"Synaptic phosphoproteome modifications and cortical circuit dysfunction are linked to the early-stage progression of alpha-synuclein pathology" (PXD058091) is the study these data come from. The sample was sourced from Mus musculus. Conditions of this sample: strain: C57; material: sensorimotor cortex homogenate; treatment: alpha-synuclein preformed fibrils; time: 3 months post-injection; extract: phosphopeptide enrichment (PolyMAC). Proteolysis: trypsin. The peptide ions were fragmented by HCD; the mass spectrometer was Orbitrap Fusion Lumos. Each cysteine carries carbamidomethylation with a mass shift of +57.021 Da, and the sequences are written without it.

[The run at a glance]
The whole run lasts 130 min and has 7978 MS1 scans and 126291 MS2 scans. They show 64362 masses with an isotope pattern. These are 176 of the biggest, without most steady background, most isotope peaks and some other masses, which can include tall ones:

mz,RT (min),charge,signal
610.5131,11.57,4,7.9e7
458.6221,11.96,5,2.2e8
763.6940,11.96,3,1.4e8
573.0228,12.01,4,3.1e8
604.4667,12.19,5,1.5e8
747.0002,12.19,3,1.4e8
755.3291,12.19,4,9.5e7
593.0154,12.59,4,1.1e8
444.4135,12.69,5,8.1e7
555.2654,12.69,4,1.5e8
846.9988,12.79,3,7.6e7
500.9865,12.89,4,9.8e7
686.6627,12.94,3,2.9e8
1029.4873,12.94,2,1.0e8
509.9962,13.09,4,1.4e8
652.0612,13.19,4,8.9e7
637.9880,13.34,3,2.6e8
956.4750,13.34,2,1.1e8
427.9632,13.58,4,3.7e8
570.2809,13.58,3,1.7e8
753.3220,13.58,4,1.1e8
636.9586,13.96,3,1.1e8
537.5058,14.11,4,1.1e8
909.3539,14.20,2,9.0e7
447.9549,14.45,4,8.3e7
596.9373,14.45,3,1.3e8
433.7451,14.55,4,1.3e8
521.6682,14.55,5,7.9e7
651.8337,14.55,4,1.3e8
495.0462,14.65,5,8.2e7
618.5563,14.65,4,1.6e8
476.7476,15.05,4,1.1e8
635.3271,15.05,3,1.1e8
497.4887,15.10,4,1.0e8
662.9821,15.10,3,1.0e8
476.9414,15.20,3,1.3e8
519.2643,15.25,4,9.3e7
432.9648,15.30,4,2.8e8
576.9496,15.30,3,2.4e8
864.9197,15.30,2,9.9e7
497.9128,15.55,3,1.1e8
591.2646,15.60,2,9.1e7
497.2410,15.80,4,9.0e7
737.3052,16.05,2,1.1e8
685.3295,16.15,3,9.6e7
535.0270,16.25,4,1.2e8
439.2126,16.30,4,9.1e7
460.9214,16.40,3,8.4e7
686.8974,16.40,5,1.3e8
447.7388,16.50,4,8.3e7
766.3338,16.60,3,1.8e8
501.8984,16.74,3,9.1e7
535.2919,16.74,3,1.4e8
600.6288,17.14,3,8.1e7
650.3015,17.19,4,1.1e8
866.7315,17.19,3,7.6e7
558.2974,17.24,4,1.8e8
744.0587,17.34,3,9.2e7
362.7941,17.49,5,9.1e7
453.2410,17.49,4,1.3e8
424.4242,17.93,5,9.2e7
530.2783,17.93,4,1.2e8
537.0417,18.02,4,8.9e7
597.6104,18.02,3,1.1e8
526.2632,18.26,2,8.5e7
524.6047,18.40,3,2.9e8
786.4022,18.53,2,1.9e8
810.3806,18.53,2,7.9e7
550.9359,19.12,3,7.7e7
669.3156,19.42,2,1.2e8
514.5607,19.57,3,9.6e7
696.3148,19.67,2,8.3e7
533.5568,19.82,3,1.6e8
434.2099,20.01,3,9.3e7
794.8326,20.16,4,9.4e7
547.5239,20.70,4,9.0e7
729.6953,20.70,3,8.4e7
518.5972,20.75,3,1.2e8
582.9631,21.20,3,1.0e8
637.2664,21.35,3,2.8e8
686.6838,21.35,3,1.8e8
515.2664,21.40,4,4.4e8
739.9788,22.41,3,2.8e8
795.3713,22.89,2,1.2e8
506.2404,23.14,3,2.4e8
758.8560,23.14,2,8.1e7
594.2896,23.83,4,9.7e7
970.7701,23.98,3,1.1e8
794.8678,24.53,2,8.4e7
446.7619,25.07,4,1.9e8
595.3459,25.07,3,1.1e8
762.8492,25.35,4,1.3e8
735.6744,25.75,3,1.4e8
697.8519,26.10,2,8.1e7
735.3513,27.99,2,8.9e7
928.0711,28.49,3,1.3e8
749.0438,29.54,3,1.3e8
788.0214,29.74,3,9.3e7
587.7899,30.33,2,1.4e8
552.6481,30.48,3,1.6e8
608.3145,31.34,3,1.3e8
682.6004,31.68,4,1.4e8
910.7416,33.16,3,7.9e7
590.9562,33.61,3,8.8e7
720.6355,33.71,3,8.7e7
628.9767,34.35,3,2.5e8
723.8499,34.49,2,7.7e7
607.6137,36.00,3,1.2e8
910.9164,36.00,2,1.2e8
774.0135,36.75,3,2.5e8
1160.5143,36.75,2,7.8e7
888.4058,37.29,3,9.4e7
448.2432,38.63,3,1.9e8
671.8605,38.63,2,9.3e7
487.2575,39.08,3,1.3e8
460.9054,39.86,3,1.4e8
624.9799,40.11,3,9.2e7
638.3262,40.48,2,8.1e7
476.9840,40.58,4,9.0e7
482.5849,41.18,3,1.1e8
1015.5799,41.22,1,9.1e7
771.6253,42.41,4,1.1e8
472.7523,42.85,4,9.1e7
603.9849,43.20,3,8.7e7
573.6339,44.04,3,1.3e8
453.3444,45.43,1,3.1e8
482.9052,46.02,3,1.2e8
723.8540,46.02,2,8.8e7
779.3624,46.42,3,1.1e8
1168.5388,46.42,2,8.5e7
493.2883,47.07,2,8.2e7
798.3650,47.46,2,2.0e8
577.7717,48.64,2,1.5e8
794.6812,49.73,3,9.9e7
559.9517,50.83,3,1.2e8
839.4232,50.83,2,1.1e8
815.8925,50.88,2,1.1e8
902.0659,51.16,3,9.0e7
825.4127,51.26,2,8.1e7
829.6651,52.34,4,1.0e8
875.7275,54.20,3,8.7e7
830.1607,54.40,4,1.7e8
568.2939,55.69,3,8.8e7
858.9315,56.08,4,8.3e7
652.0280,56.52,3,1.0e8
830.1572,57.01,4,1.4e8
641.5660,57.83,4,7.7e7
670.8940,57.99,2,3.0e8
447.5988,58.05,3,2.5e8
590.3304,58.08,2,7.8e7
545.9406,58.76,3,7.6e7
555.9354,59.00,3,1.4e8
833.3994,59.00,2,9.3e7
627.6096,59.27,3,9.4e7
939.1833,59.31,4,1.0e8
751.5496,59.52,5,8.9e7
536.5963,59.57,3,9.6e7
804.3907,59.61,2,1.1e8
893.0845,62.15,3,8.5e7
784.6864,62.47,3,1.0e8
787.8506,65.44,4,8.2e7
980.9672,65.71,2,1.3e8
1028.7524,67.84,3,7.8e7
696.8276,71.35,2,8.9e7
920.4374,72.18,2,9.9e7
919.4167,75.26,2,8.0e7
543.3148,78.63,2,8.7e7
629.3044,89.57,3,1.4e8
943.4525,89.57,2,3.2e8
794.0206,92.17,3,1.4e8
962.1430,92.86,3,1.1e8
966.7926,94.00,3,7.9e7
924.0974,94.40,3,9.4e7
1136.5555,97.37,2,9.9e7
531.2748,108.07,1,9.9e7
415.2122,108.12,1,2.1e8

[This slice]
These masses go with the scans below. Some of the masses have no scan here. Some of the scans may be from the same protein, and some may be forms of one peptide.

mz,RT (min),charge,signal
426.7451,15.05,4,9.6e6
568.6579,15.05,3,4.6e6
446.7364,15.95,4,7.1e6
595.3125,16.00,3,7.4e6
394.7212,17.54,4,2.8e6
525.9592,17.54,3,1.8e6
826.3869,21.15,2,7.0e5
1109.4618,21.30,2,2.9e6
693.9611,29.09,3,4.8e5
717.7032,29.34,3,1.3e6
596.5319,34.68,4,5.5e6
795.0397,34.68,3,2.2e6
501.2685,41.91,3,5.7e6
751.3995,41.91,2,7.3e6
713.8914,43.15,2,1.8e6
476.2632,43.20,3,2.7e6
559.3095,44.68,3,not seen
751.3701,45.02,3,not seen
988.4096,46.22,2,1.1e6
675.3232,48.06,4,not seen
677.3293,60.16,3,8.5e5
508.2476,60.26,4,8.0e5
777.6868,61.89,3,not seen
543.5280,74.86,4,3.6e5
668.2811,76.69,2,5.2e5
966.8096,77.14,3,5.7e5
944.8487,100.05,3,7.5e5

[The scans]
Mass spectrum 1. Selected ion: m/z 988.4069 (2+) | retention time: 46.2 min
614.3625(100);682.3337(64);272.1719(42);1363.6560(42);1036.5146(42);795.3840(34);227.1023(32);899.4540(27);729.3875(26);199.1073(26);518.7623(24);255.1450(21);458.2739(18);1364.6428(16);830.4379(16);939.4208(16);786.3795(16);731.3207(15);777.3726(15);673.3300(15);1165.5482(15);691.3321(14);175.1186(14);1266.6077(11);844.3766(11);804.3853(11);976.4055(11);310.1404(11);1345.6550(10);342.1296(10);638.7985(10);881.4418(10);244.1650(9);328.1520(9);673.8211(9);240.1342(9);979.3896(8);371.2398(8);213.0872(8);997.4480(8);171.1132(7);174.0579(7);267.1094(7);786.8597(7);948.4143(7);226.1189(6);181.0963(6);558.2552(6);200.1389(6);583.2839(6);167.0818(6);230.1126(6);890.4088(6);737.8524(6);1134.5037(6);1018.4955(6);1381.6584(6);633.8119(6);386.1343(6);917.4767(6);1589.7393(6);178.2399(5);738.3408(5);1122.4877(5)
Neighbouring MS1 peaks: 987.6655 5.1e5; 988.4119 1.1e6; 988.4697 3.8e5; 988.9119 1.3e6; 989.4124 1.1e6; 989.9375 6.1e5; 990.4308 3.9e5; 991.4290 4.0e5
Peak annotations:
* 175.1186 = y1 +R
* 272.1719 = y2 +P
* 371.2398 = y3 +V
* 458.2739 = y4 +S
* 614.3625 = y6 +GV
* 729.3875 = y7 +D
* 830.4379 = y8 +T
* 997.4480 = y9 +S[Phospho]
* 1134.5037 = y10 +H
* 731.3207 = y13++ +PTE
* 844.3766 = y15++ +PE
* 174.0579 = b1 +[Acetyl]-M
* 386.1343 = b3 +DP
* 979.3896 = b8
* 255.1450 = y2-NH3
* 899.4540 = y9-H3PO4
* 1036.5146 = y10-H3PO4
* 518.7623 = y10-H3PO4++
* 1165.5482 = y11-H3PO4
* 583.2839 = y11-H3PO4++
* 1266.6077 = y12-H3PO4
* 633.8119 = y12-H3PO4++
* 1363.6560 = y13-H3PO4
* 682.3337 = y13-H3PO4++
* 1589.7393 = y15-H3PO4
* 795.3840 = y15-H3PO4++
* 939.4208 = parent-H3PO4++
* 171.1132 = int(PT-CO)
* 181.0963 = int(PT-H2O)
* 199.1073 = int(PT)
* 213.0872 = int(DP)
* 227.1023 = int(PE)
* 267.1094 = int(EH)
* 310.1404 = int(EPT-H2O)
* 328.1520 = int(EPT)
* 342.1296 = int(DPE)
Rank 1: [Acetyl]-MDPEPTEHS[Phospho]TDGVSVPR - 98%
From: Isoform 2 of Amino acid transporter heavy chain SLC3A2 (Slc3a2, P10852-2)

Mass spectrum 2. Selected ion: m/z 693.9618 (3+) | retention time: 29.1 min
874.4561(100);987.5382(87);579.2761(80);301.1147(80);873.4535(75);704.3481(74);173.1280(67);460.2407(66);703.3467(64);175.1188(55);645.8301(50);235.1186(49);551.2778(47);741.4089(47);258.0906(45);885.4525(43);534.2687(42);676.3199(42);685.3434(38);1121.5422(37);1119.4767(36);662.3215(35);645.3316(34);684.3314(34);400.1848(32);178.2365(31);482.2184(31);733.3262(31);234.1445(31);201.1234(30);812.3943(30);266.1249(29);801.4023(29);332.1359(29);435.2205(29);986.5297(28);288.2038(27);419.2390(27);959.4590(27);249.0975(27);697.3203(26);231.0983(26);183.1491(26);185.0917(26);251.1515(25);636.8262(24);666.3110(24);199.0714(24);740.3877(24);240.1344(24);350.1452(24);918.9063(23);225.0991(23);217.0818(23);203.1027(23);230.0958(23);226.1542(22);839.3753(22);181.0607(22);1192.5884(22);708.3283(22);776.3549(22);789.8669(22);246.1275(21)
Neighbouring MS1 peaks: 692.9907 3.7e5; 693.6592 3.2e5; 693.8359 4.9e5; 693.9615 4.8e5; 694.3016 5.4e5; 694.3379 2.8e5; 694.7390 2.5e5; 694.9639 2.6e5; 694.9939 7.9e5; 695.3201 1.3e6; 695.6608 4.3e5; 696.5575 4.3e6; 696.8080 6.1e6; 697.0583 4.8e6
Peak annotations:
* 460.2407 = y4
* 684.3314 = y6 +SH
* 812.3943 = y7 +Q
* 959.4590 = y8 +F
* 1119.4767 = y9 +C
* 733.3262 = y13++
* 789.8669 = y14++ +I
* 217.0818 = a2
Rank 1: EDPCIGSTTCFQSHPSEK - 90%
From: Gap junction gamma-3 protein (Gjc3, Q921C1)
Further peaks fit a co-eluting peptide: DGQVIGIGAGQQSR [z=2] - y1 175.1188, b3 301.1147, b4 400.1848, y7 703.3467, y9 873.4535

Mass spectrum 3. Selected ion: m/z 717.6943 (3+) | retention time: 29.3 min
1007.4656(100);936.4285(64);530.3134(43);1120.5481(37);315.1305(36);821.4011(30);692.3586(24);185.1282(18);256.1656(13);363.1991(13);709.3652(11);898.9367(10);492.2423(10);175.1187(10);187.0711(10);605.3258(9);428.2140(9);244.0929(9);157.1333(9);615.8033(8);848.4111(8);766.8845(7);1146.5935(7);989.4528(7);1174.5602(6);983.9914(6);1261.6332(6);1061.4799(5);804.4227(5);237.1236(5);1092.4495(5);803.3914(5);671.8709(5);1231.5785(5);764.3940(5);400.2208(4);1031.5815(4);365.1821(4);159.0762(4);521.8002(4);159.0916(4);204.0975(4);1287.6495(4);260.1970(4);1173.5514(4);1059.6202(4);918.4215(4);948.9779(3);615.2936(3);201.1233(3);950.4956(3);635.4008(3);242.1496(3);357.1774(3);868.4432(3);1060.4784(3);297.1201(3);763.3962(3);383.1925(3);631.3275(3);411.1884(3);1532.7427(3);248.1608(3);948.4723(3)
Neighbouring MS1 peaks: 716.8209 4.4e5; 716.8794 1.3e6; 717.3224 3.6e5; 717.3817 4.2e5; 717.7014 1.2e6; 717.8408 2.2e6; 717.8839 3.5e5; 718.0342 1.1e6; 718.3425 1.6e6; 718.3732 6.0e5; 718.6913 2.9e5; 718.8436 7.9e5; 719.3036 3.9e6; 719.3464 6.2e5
Peak annotations:
* 175.1187 = y1 +R
* 635.4008 = y5
* 1059.6202 = y9
* 530.3134 = y9++
* 671.8709 = y12++ +PAD
* 804.4227 = y15++ +GAH
* 1092.4495 = b10
* 521.8002 = y9-NH3++
* 159.0916 = imm. W
Rank 1: NN[Deamidated]WQGAHPADPGNRPHLIR - 40% / N[Deamidated]NWQGAHPADPGNRPHLIR - 25%
The site of the modification is ambiguous.
From: Myelin basic protein (Mbp, P04370), if the peptide is right

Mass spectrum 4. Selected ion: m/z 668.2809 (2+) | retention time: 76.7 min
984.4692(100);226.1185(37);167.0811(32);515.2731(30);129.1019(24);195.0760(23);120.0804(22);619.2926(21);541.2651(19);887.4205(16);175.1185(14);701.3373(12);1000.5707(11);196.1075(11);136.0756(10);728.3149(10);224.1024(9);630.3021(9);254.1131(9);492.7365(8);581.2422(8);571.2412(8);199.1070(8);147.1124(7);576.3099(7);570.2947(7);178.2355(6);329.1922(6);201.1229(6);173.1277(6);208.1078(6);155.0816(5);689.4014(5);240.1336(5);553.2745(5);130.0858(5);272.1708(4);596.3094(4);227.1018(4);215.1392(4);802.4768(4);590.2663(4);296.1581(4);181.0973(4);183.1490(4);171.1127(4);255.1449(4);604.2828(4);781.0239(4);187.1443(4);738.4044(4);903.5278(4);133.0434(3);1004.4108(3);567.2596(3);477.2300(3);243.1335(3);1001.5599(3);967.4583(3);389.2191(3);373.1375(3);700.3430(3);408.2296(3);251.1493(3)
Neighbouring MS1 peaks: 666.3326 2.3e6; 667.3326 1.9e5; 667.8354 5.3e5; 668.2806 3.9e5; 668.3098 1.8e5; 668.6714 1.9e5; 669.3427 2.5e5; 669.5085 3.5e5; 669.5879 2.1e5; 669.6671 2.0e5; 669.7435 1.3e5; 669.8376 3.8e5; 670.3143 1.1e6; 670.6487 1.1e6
Peak annotations:
* 175.1185 = y1 +R
* 272.1708 = y2 +P
* 329.1922 = y3 +G
* 515.2731 = y4 +W
* 630.3021 = y5 +D
* 701.3373 = y6 +A
* 887.4205 = y7 +W
* 984.4692 = y8 +P
* 492.7365 = y8++
* 541.2651 = y9++ +P
* 255.1449 = y2-NH3
* 967.4583 = y8-NH3
* 254.1131 = b3-H3PO4
* 619.2926 = parent-H3PO4++
* 155.0816 = int(GP)
* 567.2596 = int(PPWAD)
Rank 1: SS[Phospho]PPWADWGPR - 80% / S[Phospho]SPPWADWGPR - 15%
The site of the modification is ambiguous.
From: Apical junction component 1 homolog (Ajm1, A2AJA9)

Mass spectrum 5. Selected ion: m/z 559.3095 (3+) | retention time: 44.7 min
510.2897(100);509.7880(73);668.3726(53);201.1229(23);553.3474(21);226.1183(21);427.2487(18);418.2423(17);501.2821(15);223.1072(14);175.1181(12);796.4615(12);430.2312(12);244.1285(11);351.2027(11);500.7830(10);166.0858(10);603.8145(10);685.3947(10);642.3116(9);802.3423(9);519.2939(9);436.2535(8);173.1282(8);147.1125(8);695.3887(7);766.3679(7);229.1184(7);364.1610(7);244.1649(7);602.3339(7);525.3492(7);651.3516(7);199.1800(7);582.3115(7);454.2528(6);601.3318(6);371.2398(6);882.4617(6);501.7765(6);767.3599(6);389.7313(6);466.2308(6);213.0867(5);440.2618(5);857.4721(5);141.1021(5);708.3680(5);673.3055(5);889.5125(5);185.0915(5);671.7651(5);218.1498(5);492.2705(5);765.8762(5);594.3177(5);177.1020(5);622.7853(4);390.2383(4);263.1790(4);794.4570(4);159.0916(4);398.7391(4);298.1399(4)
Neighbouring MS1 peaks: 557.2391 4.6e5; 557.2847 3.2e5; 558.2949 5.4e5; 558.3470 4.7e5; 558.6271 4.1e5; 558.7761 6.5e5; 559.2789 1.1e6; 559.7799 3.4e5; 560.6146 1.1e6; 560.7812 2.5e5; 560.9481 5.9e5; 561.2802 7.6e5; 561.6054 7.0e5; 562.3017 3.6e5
Peak annotations:
* 175.1181 = y1 +R
* 454.2528 = y4 +HAA
* 582.3115 = y5 +Q
* 695.3887 = y6 +L
* 794.4570 = y7 +V
* 603.8145 = y11++
* 229.1184 = b2 +LD
* 882.4617 = b8
* 201.1229 = a2
Rank 1: LDIKPDEAVLQHAAR - 90%
From: Apical junction component 1 homolog (Ajm1, A2AJA9)

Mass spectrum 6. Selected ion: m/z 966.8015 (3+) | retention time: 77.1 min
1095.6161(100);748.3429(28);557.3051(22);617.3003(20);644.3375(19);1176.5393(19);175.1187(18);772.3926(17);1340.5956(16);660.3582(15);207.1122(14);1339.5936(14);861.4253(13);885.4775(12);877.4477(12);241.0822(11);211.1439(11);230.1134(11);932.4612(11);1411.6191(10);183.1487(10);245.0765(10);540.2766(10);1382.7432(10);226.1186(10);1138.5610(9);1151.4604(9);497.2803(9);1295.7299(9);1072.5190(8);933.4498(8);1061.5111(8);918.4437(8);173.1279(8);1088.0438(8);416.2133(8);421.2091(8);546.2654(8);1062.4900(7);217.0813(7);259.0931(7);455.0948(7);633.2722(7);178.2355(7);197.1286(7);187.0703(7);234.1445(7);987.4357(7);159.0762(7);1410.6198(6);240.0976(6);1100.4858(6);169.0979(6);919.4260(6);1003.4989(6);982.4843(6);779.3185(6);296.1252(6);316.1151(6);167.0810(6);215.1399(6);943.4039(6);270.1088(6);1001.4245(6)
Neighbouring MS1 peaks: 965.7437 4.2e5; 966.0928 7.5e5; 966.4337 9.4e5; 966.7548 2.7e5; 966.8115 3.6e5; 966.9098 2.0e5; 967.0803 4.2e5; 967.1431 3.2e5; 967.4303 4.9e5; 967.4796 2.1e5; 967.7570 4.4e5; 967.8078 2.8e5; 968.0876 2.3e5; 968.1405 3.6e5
Peak annotations:
* 175.1187 = y1 +R
* 557.3051 = y5
* 644.3375 = y6 +S
* 772.3926 = y7 +Q
* 885.4775 = y8 +L
* 1095.6161 = y10 +PL
* 1295.7299 = y12 +SL
* 540.2766 = y5-NH3
* 633.2722 = b6-H3PO4
* 230.1134 = int(TAG)
Rank 1: NSQPHS[Phospho]PTSSLTAGASSLPLLQSPPSTR - 50% / NS[Phospho]QPHSPTSSLTAGASSLPLLQSPPSTR - 10% / NSQPHSPTSS[Phospho]LTAGASSLPLLQSPPSTR - 5% / NSQPHSPTS[Phospho]SLTAGASSLPLLQSPPSTR - 5%
The site of the modification is ambiguous.
From: Angiomotin (Amot, Q8VHG2), if the peptide is right

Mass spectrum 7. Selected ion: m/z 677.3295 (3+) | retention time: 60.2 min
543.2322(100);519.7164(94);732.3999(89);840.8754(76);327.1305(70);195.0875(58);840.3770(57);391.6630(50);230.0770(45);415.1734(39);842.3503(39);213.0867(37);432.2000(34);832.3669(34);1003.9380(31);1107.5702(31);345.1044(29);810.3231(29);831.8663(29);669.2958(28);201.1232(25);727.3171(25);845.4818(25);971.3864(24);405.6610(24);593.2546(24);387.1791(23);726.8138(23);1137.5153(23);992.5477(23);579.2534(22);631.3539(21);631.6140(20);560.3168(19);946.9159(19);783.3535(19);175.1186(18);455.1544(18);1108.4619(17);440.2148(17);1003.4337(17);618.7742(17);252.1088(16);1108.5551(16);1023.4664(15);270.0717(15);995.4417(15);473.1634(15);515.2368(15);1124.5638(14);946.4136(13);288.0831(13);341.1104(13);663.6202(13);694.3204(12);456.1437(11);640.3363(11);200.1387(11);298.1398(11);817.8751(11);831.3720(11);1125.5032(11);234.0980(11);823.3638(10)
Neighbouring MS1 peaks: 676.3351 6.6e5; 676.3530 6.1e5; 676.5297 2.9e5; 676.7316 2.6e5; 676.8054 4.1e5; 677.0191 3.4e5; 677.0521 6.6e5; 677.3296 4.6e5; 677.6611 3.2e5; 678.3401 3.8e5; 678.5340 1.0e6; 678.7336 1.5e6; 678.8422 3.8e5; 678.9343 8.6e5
Peak annotations:
* 175.1186 = y1 +R
* 560.3168 = y5
* 631.3539 = y6 +A
* 732.3999 = y7 +T
* 845.4818 = y8 +I
* 992.5477 = y9 +F
* 1107.5702 = y10 +D
* 810.3231 = b7
* 405.6610 = b7++
* 519.7164 = b9++ +ID
* 593.2546 = b10++ +F
* 727.3171 = b13-NH3++
Rank 1: DDDRNGHIDFITAASNLR - 90%
From: Ubiquitin-like modifier-activating enzyme 6 (Uba6, Q8C7R4)

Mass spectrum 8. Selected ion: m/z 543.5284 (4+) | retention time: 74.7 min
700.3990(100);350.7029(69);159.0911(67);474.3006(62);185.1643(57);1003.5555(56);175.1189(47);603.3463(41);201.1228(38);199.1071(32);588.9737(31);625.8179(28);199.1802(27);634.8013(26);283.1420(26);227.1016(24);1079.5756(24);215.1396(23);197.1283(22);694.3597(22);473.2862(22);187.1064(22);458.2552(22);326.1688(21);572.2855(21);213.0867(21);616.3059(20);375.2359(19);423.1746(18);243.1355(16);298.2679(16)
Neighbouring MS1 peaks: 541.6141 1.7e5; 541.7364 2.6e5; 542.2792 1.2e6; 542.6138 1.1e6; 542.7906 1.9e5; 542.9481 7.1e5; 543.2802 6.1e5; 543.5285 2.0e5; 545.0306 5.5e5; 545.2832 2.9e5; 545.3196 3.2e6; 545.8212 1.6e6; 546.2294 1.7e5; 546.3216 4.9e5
Peak annotations:
* 175.1189 = y1 +R
* 375.2359 = y3 +IS
* 474.3006 = y4 +V
* 603.3463 = y5 +E
* 700.3990 = y6 +P
* 350.7029 = y6++
* 199.1071 = int(PE-CO)
* 201.1228 = int(SL)
* 227.1016 = int(PE)
* 326.1688 = int(PEV)
* 159.0911 = imm. W
Rank 1: RKSLVGT[Phospho]PYWMAPEVISR picked at isotope +1 - 55% / RKS[Phospho]LVGTPYWMAPEVISR picked at isotope +1 - 20% / RKSLVGTPY[Phospho]WMAPEVISR picked at isotope +1 - 10%
The site of the modification is ambiguous.
From: Serine/threonine-protein kinase PAK 5 (Pak5, Q8C015) (or a close relative)

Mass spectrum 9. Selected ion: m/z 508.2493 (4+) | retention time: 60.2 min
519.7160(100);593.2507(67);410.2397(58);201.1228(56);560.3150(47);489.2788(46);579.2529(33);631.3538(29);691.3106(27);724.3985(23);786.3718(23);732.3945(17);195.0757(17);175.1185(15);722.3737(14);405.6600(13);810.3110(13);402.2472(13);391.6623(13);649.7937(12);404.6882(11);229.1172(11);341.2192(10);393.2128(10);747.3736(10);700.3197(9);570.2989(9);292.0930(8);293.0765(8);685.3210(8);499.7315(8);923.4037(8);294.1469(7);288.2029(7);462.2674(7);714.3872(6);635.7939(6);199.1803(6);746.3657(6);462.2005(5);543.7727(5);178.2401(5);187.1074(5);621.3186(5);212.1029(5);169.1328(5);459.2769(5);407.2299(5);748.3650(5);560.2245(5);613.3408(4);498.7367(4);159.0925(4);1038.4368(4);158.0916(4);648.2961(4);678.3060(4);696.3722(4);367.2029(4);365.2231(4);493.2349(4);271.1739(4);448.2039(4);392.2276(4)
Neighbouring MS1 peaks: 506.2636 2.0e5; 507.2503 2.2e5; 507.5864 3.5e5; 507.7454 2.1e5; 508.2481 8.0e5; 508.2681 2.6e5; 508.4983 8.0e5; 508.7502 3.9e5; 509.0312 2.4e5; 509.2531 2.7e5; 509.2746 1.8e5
The same neutral mass as scan 7, in a different charge state and at about the same time. Shared peaks include scan 7's b7, b7++, b9++, b10++, y1, y5, y6 and y7.
Peak annotations:
* 175.1185 = y1 +R
* 288.2029 = y2 +L
* 402.2472 = y3 +N
* 489.2788 = y4 +S
* 560.3150 = y5 +A
* 631.3538 = y6 +A
* 732.3945 = y7 +T
* 810.3110 = b7
* 405.6600 = b7++
* 923.4037 = b8 +I
* 462.2005 = b8++
* 1038.4368 = b9 +D
* 519.7160 = b9++
* 593.2507 = b10++ +F
* 649.7937 = b11++ +I
* 700.3197 = b12++ +T
* 158.0916 = y1-NH3
* 271.1739 = y2-NH3
* 613.3408 = y6-H2O
* 714.3872 = y7-H2O
* 691.3106 = b12-H2O++
* 201.1228 = int(ID-CO)
* 229.1172 = int(ID)
Rank 1: DDDRNGHIDFITAASNLR - 99%
From: Ubiquitin-like modifier-activating enzyme 6 (Uba6, Q8C7R4)

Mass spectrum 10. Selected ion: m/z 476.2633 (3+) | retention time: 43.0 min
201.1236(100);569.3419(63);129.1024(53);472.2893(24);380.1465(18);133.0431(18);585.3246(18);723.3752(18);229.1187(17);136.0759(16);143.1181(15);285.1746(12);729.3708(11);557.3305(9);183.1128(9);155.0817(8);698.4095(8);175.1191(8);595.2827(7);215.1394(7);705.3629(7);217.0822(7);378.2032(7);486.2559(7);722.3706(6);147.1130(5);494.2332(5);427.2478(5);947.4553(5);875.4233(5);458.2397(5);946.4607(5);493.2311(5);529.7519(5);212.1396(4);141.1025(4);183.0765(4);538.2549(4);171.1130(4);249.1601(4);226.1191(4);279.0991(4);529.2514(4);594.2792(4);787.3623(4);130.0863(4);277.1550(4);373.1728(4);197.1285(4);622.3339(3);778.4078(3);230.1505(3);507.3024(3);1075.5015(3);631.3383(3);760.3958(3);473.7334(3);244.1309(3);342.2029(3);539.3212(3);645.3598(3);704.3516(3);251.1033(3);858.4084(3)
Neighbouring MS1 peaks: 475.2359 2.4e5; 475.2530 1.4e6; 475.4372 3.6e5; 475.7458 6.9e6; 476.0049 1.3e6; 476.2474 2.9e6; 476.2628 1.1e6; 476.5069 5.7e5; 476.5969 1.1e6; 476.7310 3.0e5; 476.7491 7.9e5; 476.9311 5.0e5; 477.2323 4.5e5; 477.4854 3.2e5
Peak annotations:
* 175.1191 = y1 +R
* 472.2893 = y4 +PVT
* 569.3419 = y5 +P
* 285.1746 = y5++
* 729.3708 = y6 +C
* 244.1309 = b2 +DK
* 373.1728 = b3 +E
* 486.2559 = b4 +L
* 585.3246 = b5 +V
* 698.4095 = b6 +I
* 226.1191 = b2-H2O
* 342.2029 = int(ELV)
* 133.0431 = imm. C(cam)
Rank 1: DKELVICPPVTR - 99%
From: WD repeat-containing protein 7 (Wdr7, Q920I9)
Further peaks fit a co-eluting peptide: KILDSVGIEADDDRLNK [z=4] - y1 147.1130, b5 557.3305, y6 760.3958, y7 875.4233, y8 946.4607, y9 1075.5015

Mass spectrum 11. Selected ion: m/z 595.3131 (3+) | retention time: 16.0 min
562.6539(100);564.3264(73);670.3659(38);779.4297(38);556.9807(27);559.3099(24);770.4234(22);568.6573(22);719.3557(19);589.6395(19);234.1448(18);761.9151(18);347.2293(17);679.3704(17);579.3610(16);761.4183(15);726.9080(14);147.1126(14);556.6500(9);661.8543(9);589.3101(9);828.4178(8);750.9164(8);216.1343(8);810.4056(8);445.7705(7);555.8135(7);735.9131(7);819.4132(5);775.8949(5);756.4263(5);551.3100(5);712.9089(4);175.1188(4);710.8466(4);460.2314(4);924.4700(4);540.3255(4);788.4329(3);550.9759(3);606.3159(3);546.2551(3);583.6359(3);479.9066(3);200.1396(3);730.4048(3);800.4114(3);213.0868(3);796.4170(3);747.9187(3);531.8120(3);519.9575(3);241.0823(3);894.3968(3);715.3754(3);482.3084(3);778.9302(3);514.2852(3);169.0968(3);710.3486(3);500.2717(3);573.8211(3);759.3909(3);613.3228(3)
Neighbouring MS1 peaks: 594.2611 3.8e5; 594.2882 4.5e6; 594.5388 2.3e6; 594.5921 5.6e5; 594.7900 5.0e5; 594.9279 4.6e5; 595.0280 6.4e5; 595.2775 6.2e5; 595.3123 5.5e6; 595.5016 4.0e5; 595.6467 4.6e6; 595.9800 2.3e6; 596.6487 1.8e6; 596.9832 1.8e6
Peak annotations:
* 147.1126 = y1 +K
* 234.1448 = y2 +S
* 347.2293 = y3 +L
* 559.3099 = y5 +PD
* 894.3968 = y8 +PGT[Phospho]
* 828.4178 = y15++
* 540.3255 = b5
* 445.7705 = b8++ +PPR
* 719.3557 = b13++
* 775.8949 = b14++ +L
* 819.4132 = b15++ +S
* 216.1343 = y2-H2O
* 796.4170 = y8-H3PO4
* 573.8211 = y11-H3PO4++
* 750.9164 = y14-H3PO4++
* 779.4297 = y15-H3PO4++
* 169.0968 = b2-NH3
* 564.3264 = b11-H3PO4++
* 670.3659 = b13-H3PO4++
* 710.3486 = b13-H2O++
* 710.8466 = b13-NH3++
* 726.9080 = b14-H3PO4++
* 770.4234 = b15-H3PO4++
* 810.4056 = b15-H2O++
* 562.6539 = parent-H3PO4+++
* 589.3101 = parent-H2O+++
* 589.6395 = parent-NH3+++
* 213.0868 = int(PD)
Rank 1: KGPTRPPRPGT[Phospho]PDLSK - 99%
From: WD repeat-containing protein 7 (Wdr7, Q920I9)

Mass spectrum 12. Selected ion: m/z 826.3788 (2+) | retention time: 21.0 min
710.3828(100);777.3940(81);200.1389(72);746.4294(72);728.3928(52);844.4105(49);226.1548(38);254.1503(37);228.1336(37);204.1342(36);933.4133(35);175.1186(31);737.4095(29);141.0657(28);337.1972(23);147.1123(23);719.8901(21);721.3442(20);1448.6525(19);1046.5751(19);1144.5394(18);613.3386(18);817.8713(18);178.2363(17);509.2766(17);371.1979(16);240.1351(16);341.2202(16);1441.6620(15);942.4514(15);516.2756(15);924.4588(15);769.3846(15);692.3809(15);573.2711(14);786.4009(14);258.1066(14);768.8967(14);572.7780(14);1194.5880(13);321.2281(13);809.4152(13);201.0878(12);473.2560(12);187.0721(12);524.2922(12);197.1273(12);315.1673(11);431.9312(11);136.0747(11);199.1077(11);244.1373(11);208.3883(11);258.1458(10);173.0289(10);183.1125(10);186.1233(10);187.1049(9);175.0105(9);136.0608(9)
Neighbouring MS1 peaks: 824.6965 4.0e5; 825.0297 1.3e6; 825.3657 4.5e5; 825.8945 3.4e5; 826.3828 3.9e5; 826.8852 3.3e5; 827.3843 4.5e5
Peak annotations:
* 147.1123 = y1 +K
* 204.1342 = y2 +G
* 516.2756 = y5 +PSQ
* 710.3828 = y7 +PP
* 1144.5394 = y10 +PRT[Phospho]
* 572.7780 = y10++
* 228.1336 = b2 +NI
* 186.1233 = y2-H2O
* 187.1049 = y2-NH3
* 315.1673 = y3-NH3
* 1046.5751 = y10-H3PO4
* 844.4105 = b7-H3PO4
* 200.1389 = a2
* 777.3940 = parent-H3PO4++
* 817.8713 = parent-NH3++
Rank 1: NIVT[Phospho]PRT[Phospho]PPPSQGK - 90%
From: Myelin basic protein (Mbp, P04370)

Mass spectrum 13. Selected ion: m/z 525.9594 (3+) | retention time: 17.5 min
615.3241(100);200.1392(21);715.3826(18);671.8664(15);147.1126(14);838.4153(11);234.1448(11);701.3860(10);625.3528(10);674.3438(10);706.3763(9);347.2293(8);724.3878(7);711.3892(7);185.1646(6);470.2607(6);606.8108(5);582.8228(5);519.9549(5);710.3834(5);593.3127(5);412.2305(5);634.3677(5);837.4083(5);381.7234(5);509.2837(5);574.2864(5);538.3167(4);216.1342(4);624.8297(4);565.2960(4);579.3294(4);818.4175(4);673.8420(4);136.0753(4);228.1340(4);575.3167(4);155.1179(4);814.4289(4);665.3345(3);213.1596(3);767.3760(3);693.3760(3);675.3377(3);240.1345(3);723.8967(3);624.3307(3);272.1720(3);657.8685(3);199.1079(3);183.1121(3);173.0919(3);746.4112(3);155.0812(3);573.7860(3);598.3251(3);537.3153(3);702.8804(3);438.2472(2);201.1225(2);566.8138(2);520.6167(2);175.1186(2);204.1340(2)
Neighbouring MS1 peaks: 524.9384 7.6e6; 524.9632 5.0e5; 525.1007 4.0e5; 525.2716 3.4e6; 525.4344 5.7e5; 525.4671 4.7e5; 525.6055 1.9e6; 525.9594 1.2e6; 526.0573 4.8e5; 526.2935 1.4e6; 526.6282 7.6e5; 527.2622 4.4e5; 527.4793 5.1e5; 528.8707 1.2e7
Against scan 11, the neutral mass is about 208.06 Da lighter. Shared peaks include scan 11's y1, y2 and y3. Moved by the same mass, divided by the ion's charge: that scan's b13++ to 615.3241 (b12++ here), b14++ to 671.8664 (b13++ here), b15++ to 715.3826 (b14++ here).
Peak annotations:
* 147.1126 = y1 +K
* 234.1448 = y2 +S
* 347.2293 = y3 +L
* 814.4289 = y8
* 582.8228 = y11++ +PPR
* 155.0812 = b2 +GP
* 412.2305 = b4 +TR
* 509.2837 = b5 +P
* 381.7234 = b7++ +PR
* 615.3241 = b12++
* 671.8664 = b13++ +L
* 715.3826 = b14++ +S
* 216.1342 = y2-H2O
* 702.8804 = y13-NH3++
* 606.8108 = b12-NH3++
* 706.3763 = b14-H2O++
* 228.1340 = a3
* 519.9549 = parent-H2O+++
* 183.1121 = int(LS-H2O)
* 199.1079 = int(PT)
* 201.1225 = int(LS)
Rank 1: GPTRPPRPGTPDLSK - 99%
From: WD repeat-containing protein 7 (Wdr7, Q920I9)

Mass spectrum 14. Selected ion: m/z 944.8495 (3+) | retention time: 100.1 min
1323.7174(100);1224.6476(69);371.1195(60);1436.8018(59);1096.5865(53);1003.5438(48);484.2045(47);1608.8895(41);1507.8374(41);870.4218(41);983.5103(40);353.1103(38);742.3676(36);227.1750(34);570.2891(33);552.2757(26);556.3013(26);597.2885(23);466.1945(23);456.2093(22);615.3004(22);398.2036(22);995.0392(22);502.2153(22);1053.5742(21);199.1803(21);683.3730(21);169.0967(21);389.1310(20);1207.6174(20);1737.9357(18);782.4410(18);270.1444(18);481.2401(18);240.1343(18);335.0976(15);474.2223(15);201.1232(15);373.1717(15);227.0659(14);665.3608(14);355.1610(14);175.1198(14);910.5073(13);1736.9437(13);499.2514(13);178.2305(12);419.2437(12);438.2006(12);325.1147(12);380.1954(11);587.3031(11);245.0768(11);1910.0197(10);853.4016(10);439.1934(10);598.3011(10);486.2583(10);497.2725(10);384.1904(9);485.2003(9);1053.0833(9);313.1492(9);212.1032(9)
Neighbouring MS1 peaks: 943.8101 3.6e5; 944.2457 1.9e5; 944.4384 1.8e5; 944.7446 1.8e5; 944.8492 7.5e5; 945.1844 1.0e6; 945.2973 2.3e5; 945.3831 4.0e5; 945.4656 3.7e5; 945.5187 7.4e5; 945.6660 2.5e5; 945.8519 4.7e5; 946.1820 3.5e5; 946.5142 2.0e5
Peak annotations:
* 175.1198 = y1 +R
* 419.2437 = y3 +ML
* 556.3013 = y4 +H
* 742.3676 = y6 +GE
* 870.4218 = y7 +Q
* 983.5103 = y8 +L
* 1323.7174 = y11 +VQL
* 1436.8018 = y12 +I
* 1507.8374 = y13 +A
* 1003.5438 = y18++
* 1053.0833 = y19++ +V
* 245.0768 = b2 +ED
* 389.1310 = b4 +GS
* 502.2153 = b5 +I
* 615.3004 = b6 +I
* 1096.5865 = b11
* 1224.6476 = b12 +Q
* 1608.8895 = b16
* 1736.9437 = b17 +Q
* 270.1444 = y4-NH3++
* 853.4016 = y7-NH3
* 910.5073 = y16-H2O++
* 995.0392 = y18-NH3++
* 227.0659 = b2-H2O
* 371.1195 = b4-H2O
* 484.2045 = b5-H2O
* 597.2885 = b6-H2O
* 1207.6174 = b12-NH3
* 474.2223 = a5
* 587.3031 = a6
* 169.0967 = int(PA)
* 199.1803 = int(II-CO)
* 201.1232 = int(SI)
* 227.1750 = int(II)
* 373.1717 = int(DGSI)
* 398.2036 = int(PATQ)
* 499.2514 = int(PATQT)
* 570.2891 = int(PATQTA)
* 1737.9357 = b17 isotope
Rank 1: EDGSIIIVPATQTAIVQLLQGEHMLR - 99%
From: WD repeat-containing protein 7 (Wdr7, Q920I9)

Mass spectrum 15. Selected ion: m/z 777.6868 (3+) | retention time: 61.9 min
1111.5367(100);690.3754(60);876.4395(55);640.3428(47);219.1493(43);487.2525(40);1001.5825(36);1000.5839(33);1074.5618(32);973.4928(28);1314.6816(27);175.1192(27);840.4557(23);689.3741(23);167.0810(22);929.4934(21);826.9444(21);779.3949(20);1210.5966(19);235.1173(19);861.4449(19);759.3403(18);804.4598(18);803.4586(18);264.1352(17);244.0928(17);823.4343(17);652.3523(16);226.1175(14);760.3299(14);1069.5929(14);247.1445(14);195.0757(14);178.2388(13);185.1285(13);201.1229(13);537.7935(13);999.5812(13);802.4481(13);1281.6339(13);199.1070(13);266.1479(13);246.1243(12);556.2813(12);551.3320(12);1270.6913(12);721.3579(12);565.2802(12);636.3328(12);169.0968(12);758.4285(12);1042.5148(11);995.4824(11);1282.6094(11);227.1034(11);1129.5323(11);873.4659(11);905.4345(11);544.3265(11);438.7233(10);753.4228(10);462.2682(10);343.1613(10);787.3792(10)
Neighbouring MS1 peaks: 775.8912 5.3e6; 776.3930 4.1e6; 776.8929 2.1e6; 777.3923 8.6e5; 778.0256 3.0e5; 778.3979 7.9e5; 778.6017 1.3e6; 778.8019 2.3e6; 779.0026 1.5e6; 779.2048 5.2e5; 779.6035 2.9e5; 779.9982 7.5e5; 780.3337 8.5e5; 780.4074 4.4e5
Peak annotations:
* 175.1192 = y1 +R
* 462.2682 = y4 +SLS
* 779.3949 = y7 +TSE
* 876.4395 = y8 +P
* 438.7233 = y8++
* 973.4928 = y9 +P
* 487.2525 = y9++
* 247.1445 = b2 +VF
* 1042.5148 = y10-H3PO4
* 1129.5323 = y11-H3PO4
* 565.2802 = y11-H3PO4++
* 219.1493 = a2
* 244.0928 = int(GGE)
Rank 1: VFSGGEDLEAVSS[Phospho]PPTSESLSR - 65% / VFSGGEDLEAVS[Phospho]SPPTSESLSR - 20%
The site of the modification is ambiguous.
From: Ribosomal protein S6 kinase delta-1 (Rps6kc1, Q8BLK9)

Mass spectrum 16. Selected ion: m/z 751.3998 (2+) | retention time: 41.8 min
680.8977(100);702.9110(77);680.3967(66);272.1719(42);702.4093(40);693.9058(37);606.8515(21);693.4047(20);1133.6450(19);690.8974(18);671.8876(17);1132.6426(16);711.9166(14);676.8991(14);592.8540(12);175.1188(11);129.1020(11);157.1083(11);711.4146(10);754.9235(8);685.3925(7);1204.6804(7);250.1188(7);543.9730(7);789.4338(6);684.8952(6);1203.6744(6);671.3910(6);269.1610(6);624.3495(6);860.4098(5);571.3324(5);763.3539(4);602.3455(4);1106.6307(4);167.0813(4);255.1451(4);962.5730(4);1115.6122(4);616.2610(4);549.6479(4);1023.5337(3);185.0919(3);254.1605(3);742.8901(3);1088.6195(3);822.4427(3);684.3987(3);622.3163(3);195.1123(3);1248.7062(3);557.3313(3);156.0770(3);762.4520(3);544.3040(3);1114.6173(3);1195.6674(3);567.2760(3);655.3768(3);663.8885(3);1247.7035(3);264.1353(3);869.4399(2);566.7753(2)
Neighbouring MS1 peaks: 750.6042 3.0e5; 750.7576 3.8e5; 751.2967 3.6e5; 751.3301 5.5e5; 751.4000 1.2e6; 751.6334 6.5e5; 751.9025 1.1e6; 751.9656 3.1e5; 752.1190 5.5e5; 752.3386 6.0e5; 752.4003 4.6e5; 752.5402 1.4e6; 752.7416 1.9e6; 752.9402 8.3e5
Peak annotations:
* 175.1188 = y1 +R
* 272.1719 = y2 +P
* 254.1605 = b2 +RP
* 762.4520 = b7
* 962.5730 = b9 +LS
* 157.1083 = y1-H2O
* 255.1451 = y2-NH3
* 1247.7035 = y12-H3PO4
* 624.3495 = y12-H3PO4++
* 1132.6426 = b11-H3PO4
* 702.4093 = parent-H3PO4++
* 742.8901 = parent-NH3++
* 1133.6450 = b11-H3PO4 isotope
* 1248.7062 = y12-H3PO4 isotope
Rank 1: RPPVVVNLSTS[Phospho]PR - 95%
From: Apical junction component 1 homolog (Ajm1, A2AJA9)

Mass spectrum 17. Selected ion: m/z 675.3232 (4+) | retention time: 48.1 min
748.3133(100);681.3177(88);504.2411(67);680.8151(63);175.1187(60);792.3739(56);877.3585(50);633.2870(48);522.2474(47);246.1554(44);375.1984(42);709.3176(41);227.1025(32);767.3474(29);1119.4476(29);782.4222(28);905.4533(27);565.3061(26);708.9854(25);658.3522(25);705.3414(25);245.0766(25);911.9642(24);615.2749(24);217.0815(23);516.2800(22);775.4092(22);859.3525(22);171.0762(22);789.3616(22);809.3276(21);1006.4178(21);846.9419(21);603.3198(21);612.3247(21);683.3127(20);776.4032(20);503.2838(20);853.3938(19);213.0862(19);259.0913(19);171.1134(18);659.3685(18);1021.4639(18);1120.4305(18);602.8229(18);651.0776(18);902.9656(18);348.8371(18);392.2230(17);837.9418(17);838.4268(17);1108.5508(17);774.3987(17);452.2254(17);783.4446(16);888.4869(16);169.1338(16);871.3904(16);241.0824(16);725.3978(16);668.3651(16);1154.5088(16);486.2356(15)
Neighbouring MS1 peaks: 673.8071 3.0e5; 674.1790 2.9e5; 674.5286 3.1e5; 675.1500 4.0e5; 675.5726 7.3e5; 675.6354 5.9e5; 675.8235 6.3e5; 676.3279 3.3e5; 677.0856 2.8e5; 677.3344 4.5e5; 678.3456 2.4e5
Peak annotations:
* 175.1187 = y1 +R
* 246.1554 = y2 +A
* 375.1984 = y3 +E
* 504.2411 = y4 +E
* 633.2870 = y5 +E
* 748.3133 = y6 +D
* 877.3585 = y7 +E
* 668.3651 = b11++
* 782.4222 = b13++ +LD
* 846.9419 = b14++ +E
* 486.2356 = y4-H2O
* 615.2749 = y5-H2O
* 859.3525 = y7-H2O
* 213.0862 = b2-H2O
* 602.8229 = b10-H2O++
* 603.3198 = b10-NH3++
* 659.3685 = b11-H2O++
* 837.9418 = b14-H2O++
* 838.4268 = b14-NH3++
Rank 1: ETIKENIKEHLLDEEEDEEEAR - 90%
From: WD repeat-containing protein 7 (Wdr7, Q920I9)

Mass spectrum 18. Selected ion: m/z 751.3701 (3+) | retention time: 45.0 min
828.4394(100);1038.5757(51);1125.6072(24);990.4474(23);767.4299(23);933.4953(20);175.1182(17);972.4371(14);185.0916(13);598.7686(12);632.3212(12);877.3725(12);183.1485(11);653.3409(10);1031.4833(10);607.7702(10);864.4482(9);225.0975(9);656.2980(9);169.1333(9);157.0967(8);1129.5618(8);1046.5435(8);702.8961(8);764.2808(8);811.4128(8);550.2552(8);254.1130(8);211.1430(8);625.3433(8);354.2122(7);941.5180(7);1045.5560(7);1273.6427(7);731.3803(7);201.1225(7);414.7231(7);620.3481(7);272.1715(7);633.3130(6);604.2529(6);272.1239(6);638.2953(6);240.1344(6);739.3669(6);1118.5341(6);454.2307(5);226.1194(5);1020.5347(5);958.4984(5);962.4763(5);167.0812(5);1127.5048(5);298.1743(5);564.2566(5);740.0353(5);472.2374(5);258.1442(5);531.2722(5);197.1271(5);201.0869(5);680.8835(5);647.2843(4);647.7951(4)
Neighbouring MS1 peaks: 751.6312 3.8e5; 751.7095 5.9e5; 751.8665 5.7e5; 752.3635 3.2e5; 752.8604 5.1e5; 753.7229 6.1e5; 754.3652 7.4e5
Peak annotations:
* 175.1182 = y1 +R
* 531.2722 = y4 +CPV
* 632.3212 = y5 +T
* 731.3803 = y6 +V
* 828.4394 = y7 +P
* 414.7231 = y7++
* 941.5180 = y8 +I
* 1038.5757 = y9 +P
* 1125.6072 = y10 +S
* 201.0869 = b2 +EA
* 604.2529 = b5 +EHH
* 764.2808 = b6 +C
* 877.3725 = b7 +L
* 990.4474 = b8 +L
* 1127.5048 = b9 +H
* 564.2566 = b9++
* 607.7702 = b10++ +S
* 656.2980 = b11++ +P
* 354.2122 = y3-NH3
* 811.4128 = y7-NH3
* 972.4371 = b8-H2O
* 598.7686 = b10-H2O++
* 647.2843 = b11-H2O++
* 157.0967 = int(SP-CO)
* 167.0812 = int(SP-H2O)
* 169.1333 = int(PV-CO)
* 183.1485 = int(PI-CO)
* 185.0916 = int(SP)
* 197.1271 = int(PV)
* 201.1225 = int(VT)
* 211.1430 = int(PI)
* 225.0975 = int(HS)
* 298.1743 = int(SPI)
Rank 1: EAEHHCLLHSPIPVTCPVR - 90%
From: Palmitoyl-protein thioesterase ABHD10, mitochondrial (Abhd10, Q6PE15)

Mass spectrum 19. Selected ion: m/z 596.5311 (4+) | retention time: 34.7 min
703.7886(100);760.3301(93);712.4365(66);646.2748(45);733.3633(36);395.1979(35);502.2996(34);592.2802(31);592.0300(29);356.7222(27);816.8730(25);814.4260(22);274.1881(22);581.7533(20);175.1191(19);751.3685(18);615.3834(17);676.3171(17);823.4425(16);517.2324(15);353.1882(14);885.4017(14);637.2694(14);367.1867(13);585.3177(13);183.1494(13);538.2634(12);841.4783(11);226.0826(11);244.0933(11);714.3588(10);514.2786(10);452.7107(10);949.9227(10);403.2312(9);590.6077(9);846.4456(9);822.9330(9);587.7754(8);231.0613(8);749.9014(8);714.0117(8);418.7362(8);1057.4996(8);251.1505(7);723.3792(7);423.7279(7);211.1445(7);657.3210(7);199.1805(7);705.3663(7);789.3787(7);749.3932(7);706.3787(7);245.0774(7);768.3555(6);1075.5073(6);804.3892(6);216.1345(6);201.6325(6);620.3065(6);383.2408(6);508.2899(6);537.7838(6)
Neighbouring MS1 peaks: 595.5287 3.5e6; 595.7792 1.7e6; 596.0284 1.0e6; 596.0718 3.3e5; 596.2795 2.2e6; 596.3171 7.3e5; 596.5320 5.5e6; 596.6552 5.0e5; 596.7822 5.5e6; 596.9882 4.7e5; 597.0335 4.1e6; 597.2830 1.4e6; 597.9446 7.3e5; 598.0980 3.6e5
Peak annotations:
* 175.1191 = y1 +R
* 201.6325 = y3++ +AR
* 789.3787 = y6 +EEE
* 395.1979 = y6++
* 452.7107 = y7++ +D
* 517.2324 = y8++ +E
* 581.7533 = y9++ +E
* 646.2748 = y10++ +E
* 703.7886 = y11++ +D
* 760.3301 = y12++ +L
* 816.8730 = y13++ +L
* 885.4017 = y14++ +H
* 590.6077 = y14+++
* 949.9227 = y15++ +E
* 676.3171 = y16+++ +K
* 714.0117 = y17+++ +I
* 244.0933 = b2 +EN
* 751.3685 = b6
* 514.2786 = y4-NH3
* 637.2694 = y10-H2O++
* 226.0826 = b2-H2O
* 733.3633 = b6-H2O
* 367.1867 = b6-H2O++
* 846.4456 = b7-H2O
* 423.7279 = b7-H2O++
* 537.7838 = b9-H2O++
* 723.3792 = a6
* 592.0300 = parent-H2O++++
* 592.2802 = parent-NH3++++
* 245.0774 = int(DE)
* 251.1505 = int(HL)
* 508.2899 = int(IKEH)
Rank 1: ENIKEHLLDEEEDEEEARR - 99%
From: WD repeat-containing protein 7 (Wdr7, Q920I9)

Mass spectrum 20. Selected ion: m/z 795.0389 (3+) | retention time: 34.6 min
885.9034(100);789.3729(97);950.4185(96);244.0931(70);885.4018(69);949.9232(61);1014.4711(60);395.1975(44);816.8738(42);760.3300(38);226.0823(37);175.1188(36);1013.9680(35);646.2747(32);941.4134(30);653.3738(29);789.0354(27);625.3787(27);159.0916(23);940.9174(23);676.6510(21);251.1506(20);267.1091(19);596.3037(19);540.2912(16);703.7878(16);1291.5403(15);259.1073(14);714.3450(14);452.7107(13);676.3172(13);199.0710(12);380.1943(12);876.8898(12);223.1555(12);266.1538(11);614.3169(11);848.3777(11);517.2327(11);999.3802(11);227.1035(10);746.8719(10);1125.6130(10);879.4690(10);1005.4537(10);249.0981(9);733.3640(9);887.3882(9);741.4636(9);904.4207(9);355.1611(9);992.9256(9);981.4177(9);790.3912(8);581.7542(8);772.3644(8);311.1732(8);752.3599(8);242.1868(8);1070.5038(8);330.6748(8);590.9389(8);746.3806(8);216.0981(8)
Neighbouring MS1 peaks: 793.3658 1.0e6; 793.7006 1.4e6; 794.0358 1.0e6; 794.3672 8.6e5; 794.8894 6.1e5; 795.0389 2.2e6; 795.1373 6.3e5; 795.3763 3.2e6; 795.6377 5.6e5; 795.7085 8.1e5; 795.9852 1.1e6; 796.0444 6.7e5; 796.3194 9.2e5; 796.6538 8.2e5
Same neutral mass as scan 19, in a different charge state and at about the same time. The peaks in common include that scan's y9++, y10++, y11++, y12++, y13++, y14++, y15++ and y16+++.
Peak annotations:
* 175.1188 = y1 +R
* 266.1538 = y4++ +EAR
* 330.6748 = y5++ +E
* 395.1975 = y6++ +E
* 904.4207 = y7 +D
* 452.7107 = y7++
* 517.2327 = y8++ +E
* 581.7542 = y9++ +E
* 1291.5403 = y10 +E
* 646.2747 = y10++
* 703.7878 = y11++ +D
* 760.3300 = y12++ +L
* 816.8738 = y13++ +L
* 885.4018 = y14++ +H
* 949.9232 = y15++ +E
* 1013.9680 = y16++ +K
* 676.3172 = y16+++
* 1070.5038 = y17++ +I
* 244.0931 = b2 +EN
* 614.3169 = b5 +IKE
* 772.3644 = y6-NH3
* 887.3882 = y7-NH3
* 876.8898 = y14-NH3++
* 940.9174 = y15-H2O++
* 941.4134 = y15-NH3++
* 1005.4537 = y16-NH3++
* 226.0823 = b2-H2O
* 596.3037 = b5-H2O
* 733.3640 = b6-H2O
* 216.0981 = a2
* 789.0354 = parent-H2O+++
* 223.1555 = int(HL-CO)
* 242.1868 = int(IK)
* 249.0981 = int(EH-H2O)
* 251.1506 = int(HL)
* 267.1091 = int(EH)
* 380.1943 = int(EHL)
* 676.6510 = y16+++ isotope
* 885.9034 = y14++ isotope
* 950.4185 = y15++ isotope
* 1014.4711 = y16++ isotope
Rank 1: ENIKEHLLDEEEDEEEARR - 99%
From: WD repeat-containing protein 7 (Wdr7, Q920I9)

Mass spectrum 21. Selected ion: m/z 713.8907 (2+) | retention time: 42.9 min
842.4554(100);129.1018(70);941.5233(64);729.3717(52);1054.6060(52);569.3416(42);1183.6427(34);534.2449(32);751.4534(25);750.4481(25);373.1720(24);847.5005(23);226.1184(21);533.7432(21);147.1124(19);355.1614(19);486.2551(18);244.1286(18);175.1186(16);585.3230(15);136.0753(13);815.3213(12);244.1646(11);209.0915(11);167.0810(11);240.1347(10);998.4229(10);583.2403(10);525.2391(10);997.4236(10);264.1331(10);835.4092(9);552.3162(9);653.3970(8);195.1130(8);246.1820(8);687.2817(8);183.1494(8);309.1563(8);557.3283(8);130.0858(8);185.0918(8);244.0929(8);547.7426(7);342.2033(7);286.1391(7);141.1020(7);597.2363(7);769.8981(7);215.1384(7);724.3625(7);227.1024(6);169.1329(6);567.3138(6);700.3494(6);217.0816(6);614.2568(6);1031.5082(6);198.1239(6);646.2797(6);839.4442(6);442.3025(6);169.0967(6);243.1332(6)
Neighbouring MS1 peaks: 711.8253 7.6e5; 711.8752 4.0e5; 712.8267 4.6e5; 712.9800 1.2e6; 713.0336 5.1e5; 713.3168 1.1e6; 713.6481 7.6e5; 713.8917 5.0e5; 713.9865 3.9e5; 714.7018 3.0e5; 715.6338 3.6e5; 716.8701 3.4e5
The same neutral mass as scan 10, at another charge and at about the same time. The peaks in common include scan 10's b2, b3, b4, b5, y1, y5 and y6.
Peak annotations:
* 175.1186 = y1 +R
* 569.3416 = y5
* 729.3717 = y6 +C
* 842.4554 = y7 +I
* 941.5233 = y8 +V
* 1054.6060 = y9 +L
* 1183.6427 = y10 +E
* 244.1286 = b2 +DK
* 373.1720 = b3 +E
* 486.2551 = b4 +L
* 585.3230 = b5 +V
* 552.3162 = y5-NH3
* 226.1184 = b2-H2O
* 227.1024 = b2-NH3
* 355.1614 = b3-H2O
* 567.3138 = b5-H2O
* 557.3283 = a5
* 195.1130 = int(PP)
* 215.1384 = int(EL-CO)
* 243.1332 = int(EL)
* 342.2033 = int(ELV)
Rank 1: DKELVICPPVTR - 99%
From: WD repeat-containing protein 7 (Wdr7, Q920I9)

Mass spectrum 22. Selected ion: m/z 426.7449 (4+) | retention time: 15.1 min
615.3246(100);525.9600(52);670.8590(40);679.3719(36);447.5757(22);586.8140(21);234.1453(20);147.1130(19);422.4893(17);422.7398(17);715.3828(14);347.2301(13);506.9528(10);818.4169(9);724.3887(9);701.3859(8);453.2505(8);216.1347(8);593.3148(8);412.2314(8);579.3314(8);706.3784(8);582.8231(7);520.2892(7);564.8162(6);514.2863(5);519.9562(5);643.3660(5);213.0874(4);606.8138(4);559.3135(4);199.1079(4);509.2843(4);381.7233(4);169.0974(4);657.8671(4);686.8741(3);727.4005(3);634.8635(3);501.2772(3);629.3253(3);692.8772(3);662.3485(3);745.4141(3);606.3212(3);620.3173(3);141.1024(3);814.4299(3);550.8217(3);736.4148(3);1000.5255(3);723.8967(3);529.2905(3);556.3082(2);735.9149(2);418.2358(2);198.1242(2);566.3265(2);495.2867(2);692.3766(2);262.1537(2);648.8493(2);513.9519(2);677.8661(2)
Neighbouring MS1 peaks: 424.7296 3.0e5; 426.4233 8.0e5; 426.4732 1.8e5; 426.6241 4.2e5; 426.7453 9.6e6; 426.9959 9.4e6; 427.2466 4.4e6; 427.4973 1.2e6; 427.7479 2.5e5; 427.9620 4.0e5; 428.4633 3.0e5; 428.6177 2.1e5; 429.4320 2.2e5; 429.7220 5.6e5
Compared with scan 11, this peptide measures about 79.97 Da lighter. Recurring here: scan 11's y1, y2, y3 and y5. Moved by the same mass, divided by the ion's charge: scan 11's b13++ to 679.3719, b14++ to 735.9149, y8 to 814.4299.
Peak annotations:
* 147.1130 = y1 +K
* 234.1453 = y2 +S
* 347.2301 = y3 +L
* 559.3135 = y5 +PD
* 814.4299 = y8 +PGT
* 582.8231 = y11++ +PPR
* 506.9528 = y14+++ +PTR
* 525.9600 = y15+++ +G
* 679.3719 = b13++
* 453.2505 = b13+++
* 735.9149 = b14++ +L
* 519.9562 = b15+++ +S
* 216.1347 = y2-H2O
* 169.0974 = b2-NH3
* 262.1537 = b5-NH3++
* 564.8162 = b11-NH3++
* 670.8590 = b13-NH3++
* 727.4005 = b14-NH3++
* 422.4893 = parent-NH3++++
* 199.1079 = int(PT)
* 213.0874 = int(PD)
* 412.2314 = int(GPTR)
* 509.2843 = int(PRPGT)
* 422.7398 = parent-NH3++++ isotope
* 520.2892 = b15+++ isotope
* 736.4148 = b14++ isotope
Rank 1: KGPTRPPRPGTPDLSK - 99%
From: WD repeat-containing protein 7 (Wdr7, Q920I9)

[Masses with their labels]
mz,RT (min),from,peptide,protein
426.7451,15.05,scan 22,KGPTRPPRPGTPDLSK,Wdr7
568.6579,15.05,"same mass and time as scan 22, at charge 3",KGPTRPPRPGTPDLSK,Wdr7
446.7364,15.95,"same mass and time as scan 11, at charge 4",KGPTRPPRPGT[Phospho]PDLSK,Wdr7
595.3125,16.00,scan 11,KGPTRPPRPGT[Phospho]PDLSK,Wdr7
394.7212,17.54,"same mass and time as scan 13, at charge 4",GPTRPPRPGTPDLSK,Wdr7
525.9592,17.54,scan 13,GPTRPPRPGTPDLSK,Wdr7
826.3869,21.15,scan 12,NIVT[Phospho]PRT[Phospho]PPPSQGK,Mbp
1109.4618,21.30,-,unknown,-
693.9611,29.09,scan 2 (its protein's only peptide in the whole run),EDPCIGSTTCFQSHPSEK,Gjc3 (rests on one peptide)
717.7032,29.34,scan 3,NN[Deamidated]WQGAHPADPGNRPHLIR (only a guess),"Mbp, if the peptide is right"
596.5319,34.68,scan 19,ENIKEHLLDEEEDEEEARR,Wdr7
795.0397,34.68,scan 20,ENIKEHLLDEEEDEEEARR,Wdr7
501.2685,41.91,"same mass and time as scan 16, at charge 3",RPPVVVNLSTS[Phospho]PR,Ajm1
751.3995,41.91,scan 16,RPPVVVNLSTS[Phospho]PR,Ajm1
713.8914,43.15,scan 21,DKELVICPPVTR,Wdr7
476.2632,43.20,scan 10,DKELVICPPVTR,Wdr7
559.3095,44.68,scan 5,LDIKPDEAVLQHAAR,Ajm1
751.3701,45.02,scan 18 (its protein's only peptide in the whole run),EAEHHCLLHSPIPVTCPVR,Abhd10 (rests on one peptide)
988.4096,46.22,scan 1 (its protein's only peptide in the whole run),[Acetyl]-MDPEPTEHS[Phospho]TDGVSVPR,Slc3a2 (rests on one peptide)
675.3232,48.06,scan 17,ETIKENIKEHLLDEEEDEEEAR,Wdr7
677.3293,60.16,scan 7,DDDRNGHIDFITAASNLR,Uba6
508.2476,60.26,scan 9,DDDRNGHIDFITAASNLR,Uba6
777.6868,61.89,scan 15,VFSGGEDLEAVSS[Phospho]PPTSESLSR (site uncertain),Rps6kc1
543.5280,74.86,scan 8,RKSLVGT[Phospho]PYWMAPEVISR picked at isotope +1 (site uncertain),Pak5 (or a close relative)
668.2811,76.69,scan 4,SS[Phospho]PPWADWGPR (site uncertain),Ajm1
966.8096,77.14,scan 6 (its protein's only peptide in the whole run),NSQPHS[Phospho]PTSSLTAGASSLPLLQSPPSTR (uncertain),"Amot, if the peptide is right (rests on one peptide)"
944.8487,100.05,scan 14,EDGSIIIVPATQTAIVQLLQGEHMLR,Wdr7

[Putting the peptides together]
- Scans 4, 5 and 16: 3 peptides of Apical junction component 1 homolog (Ajm1, A2AJA9). These scans cover residues 188-202, 397-407 and 489-501 of its 974 residues.
- Scans 10, 11, 13, 14, 17, 19, 20, 21 and 22: 6 peptides of WD repeat-containing protein 7 (Wdr7, Q920I9). These scans cover residues 320-331, 426-451, 748-770 and 916-931 of its 1489 residues.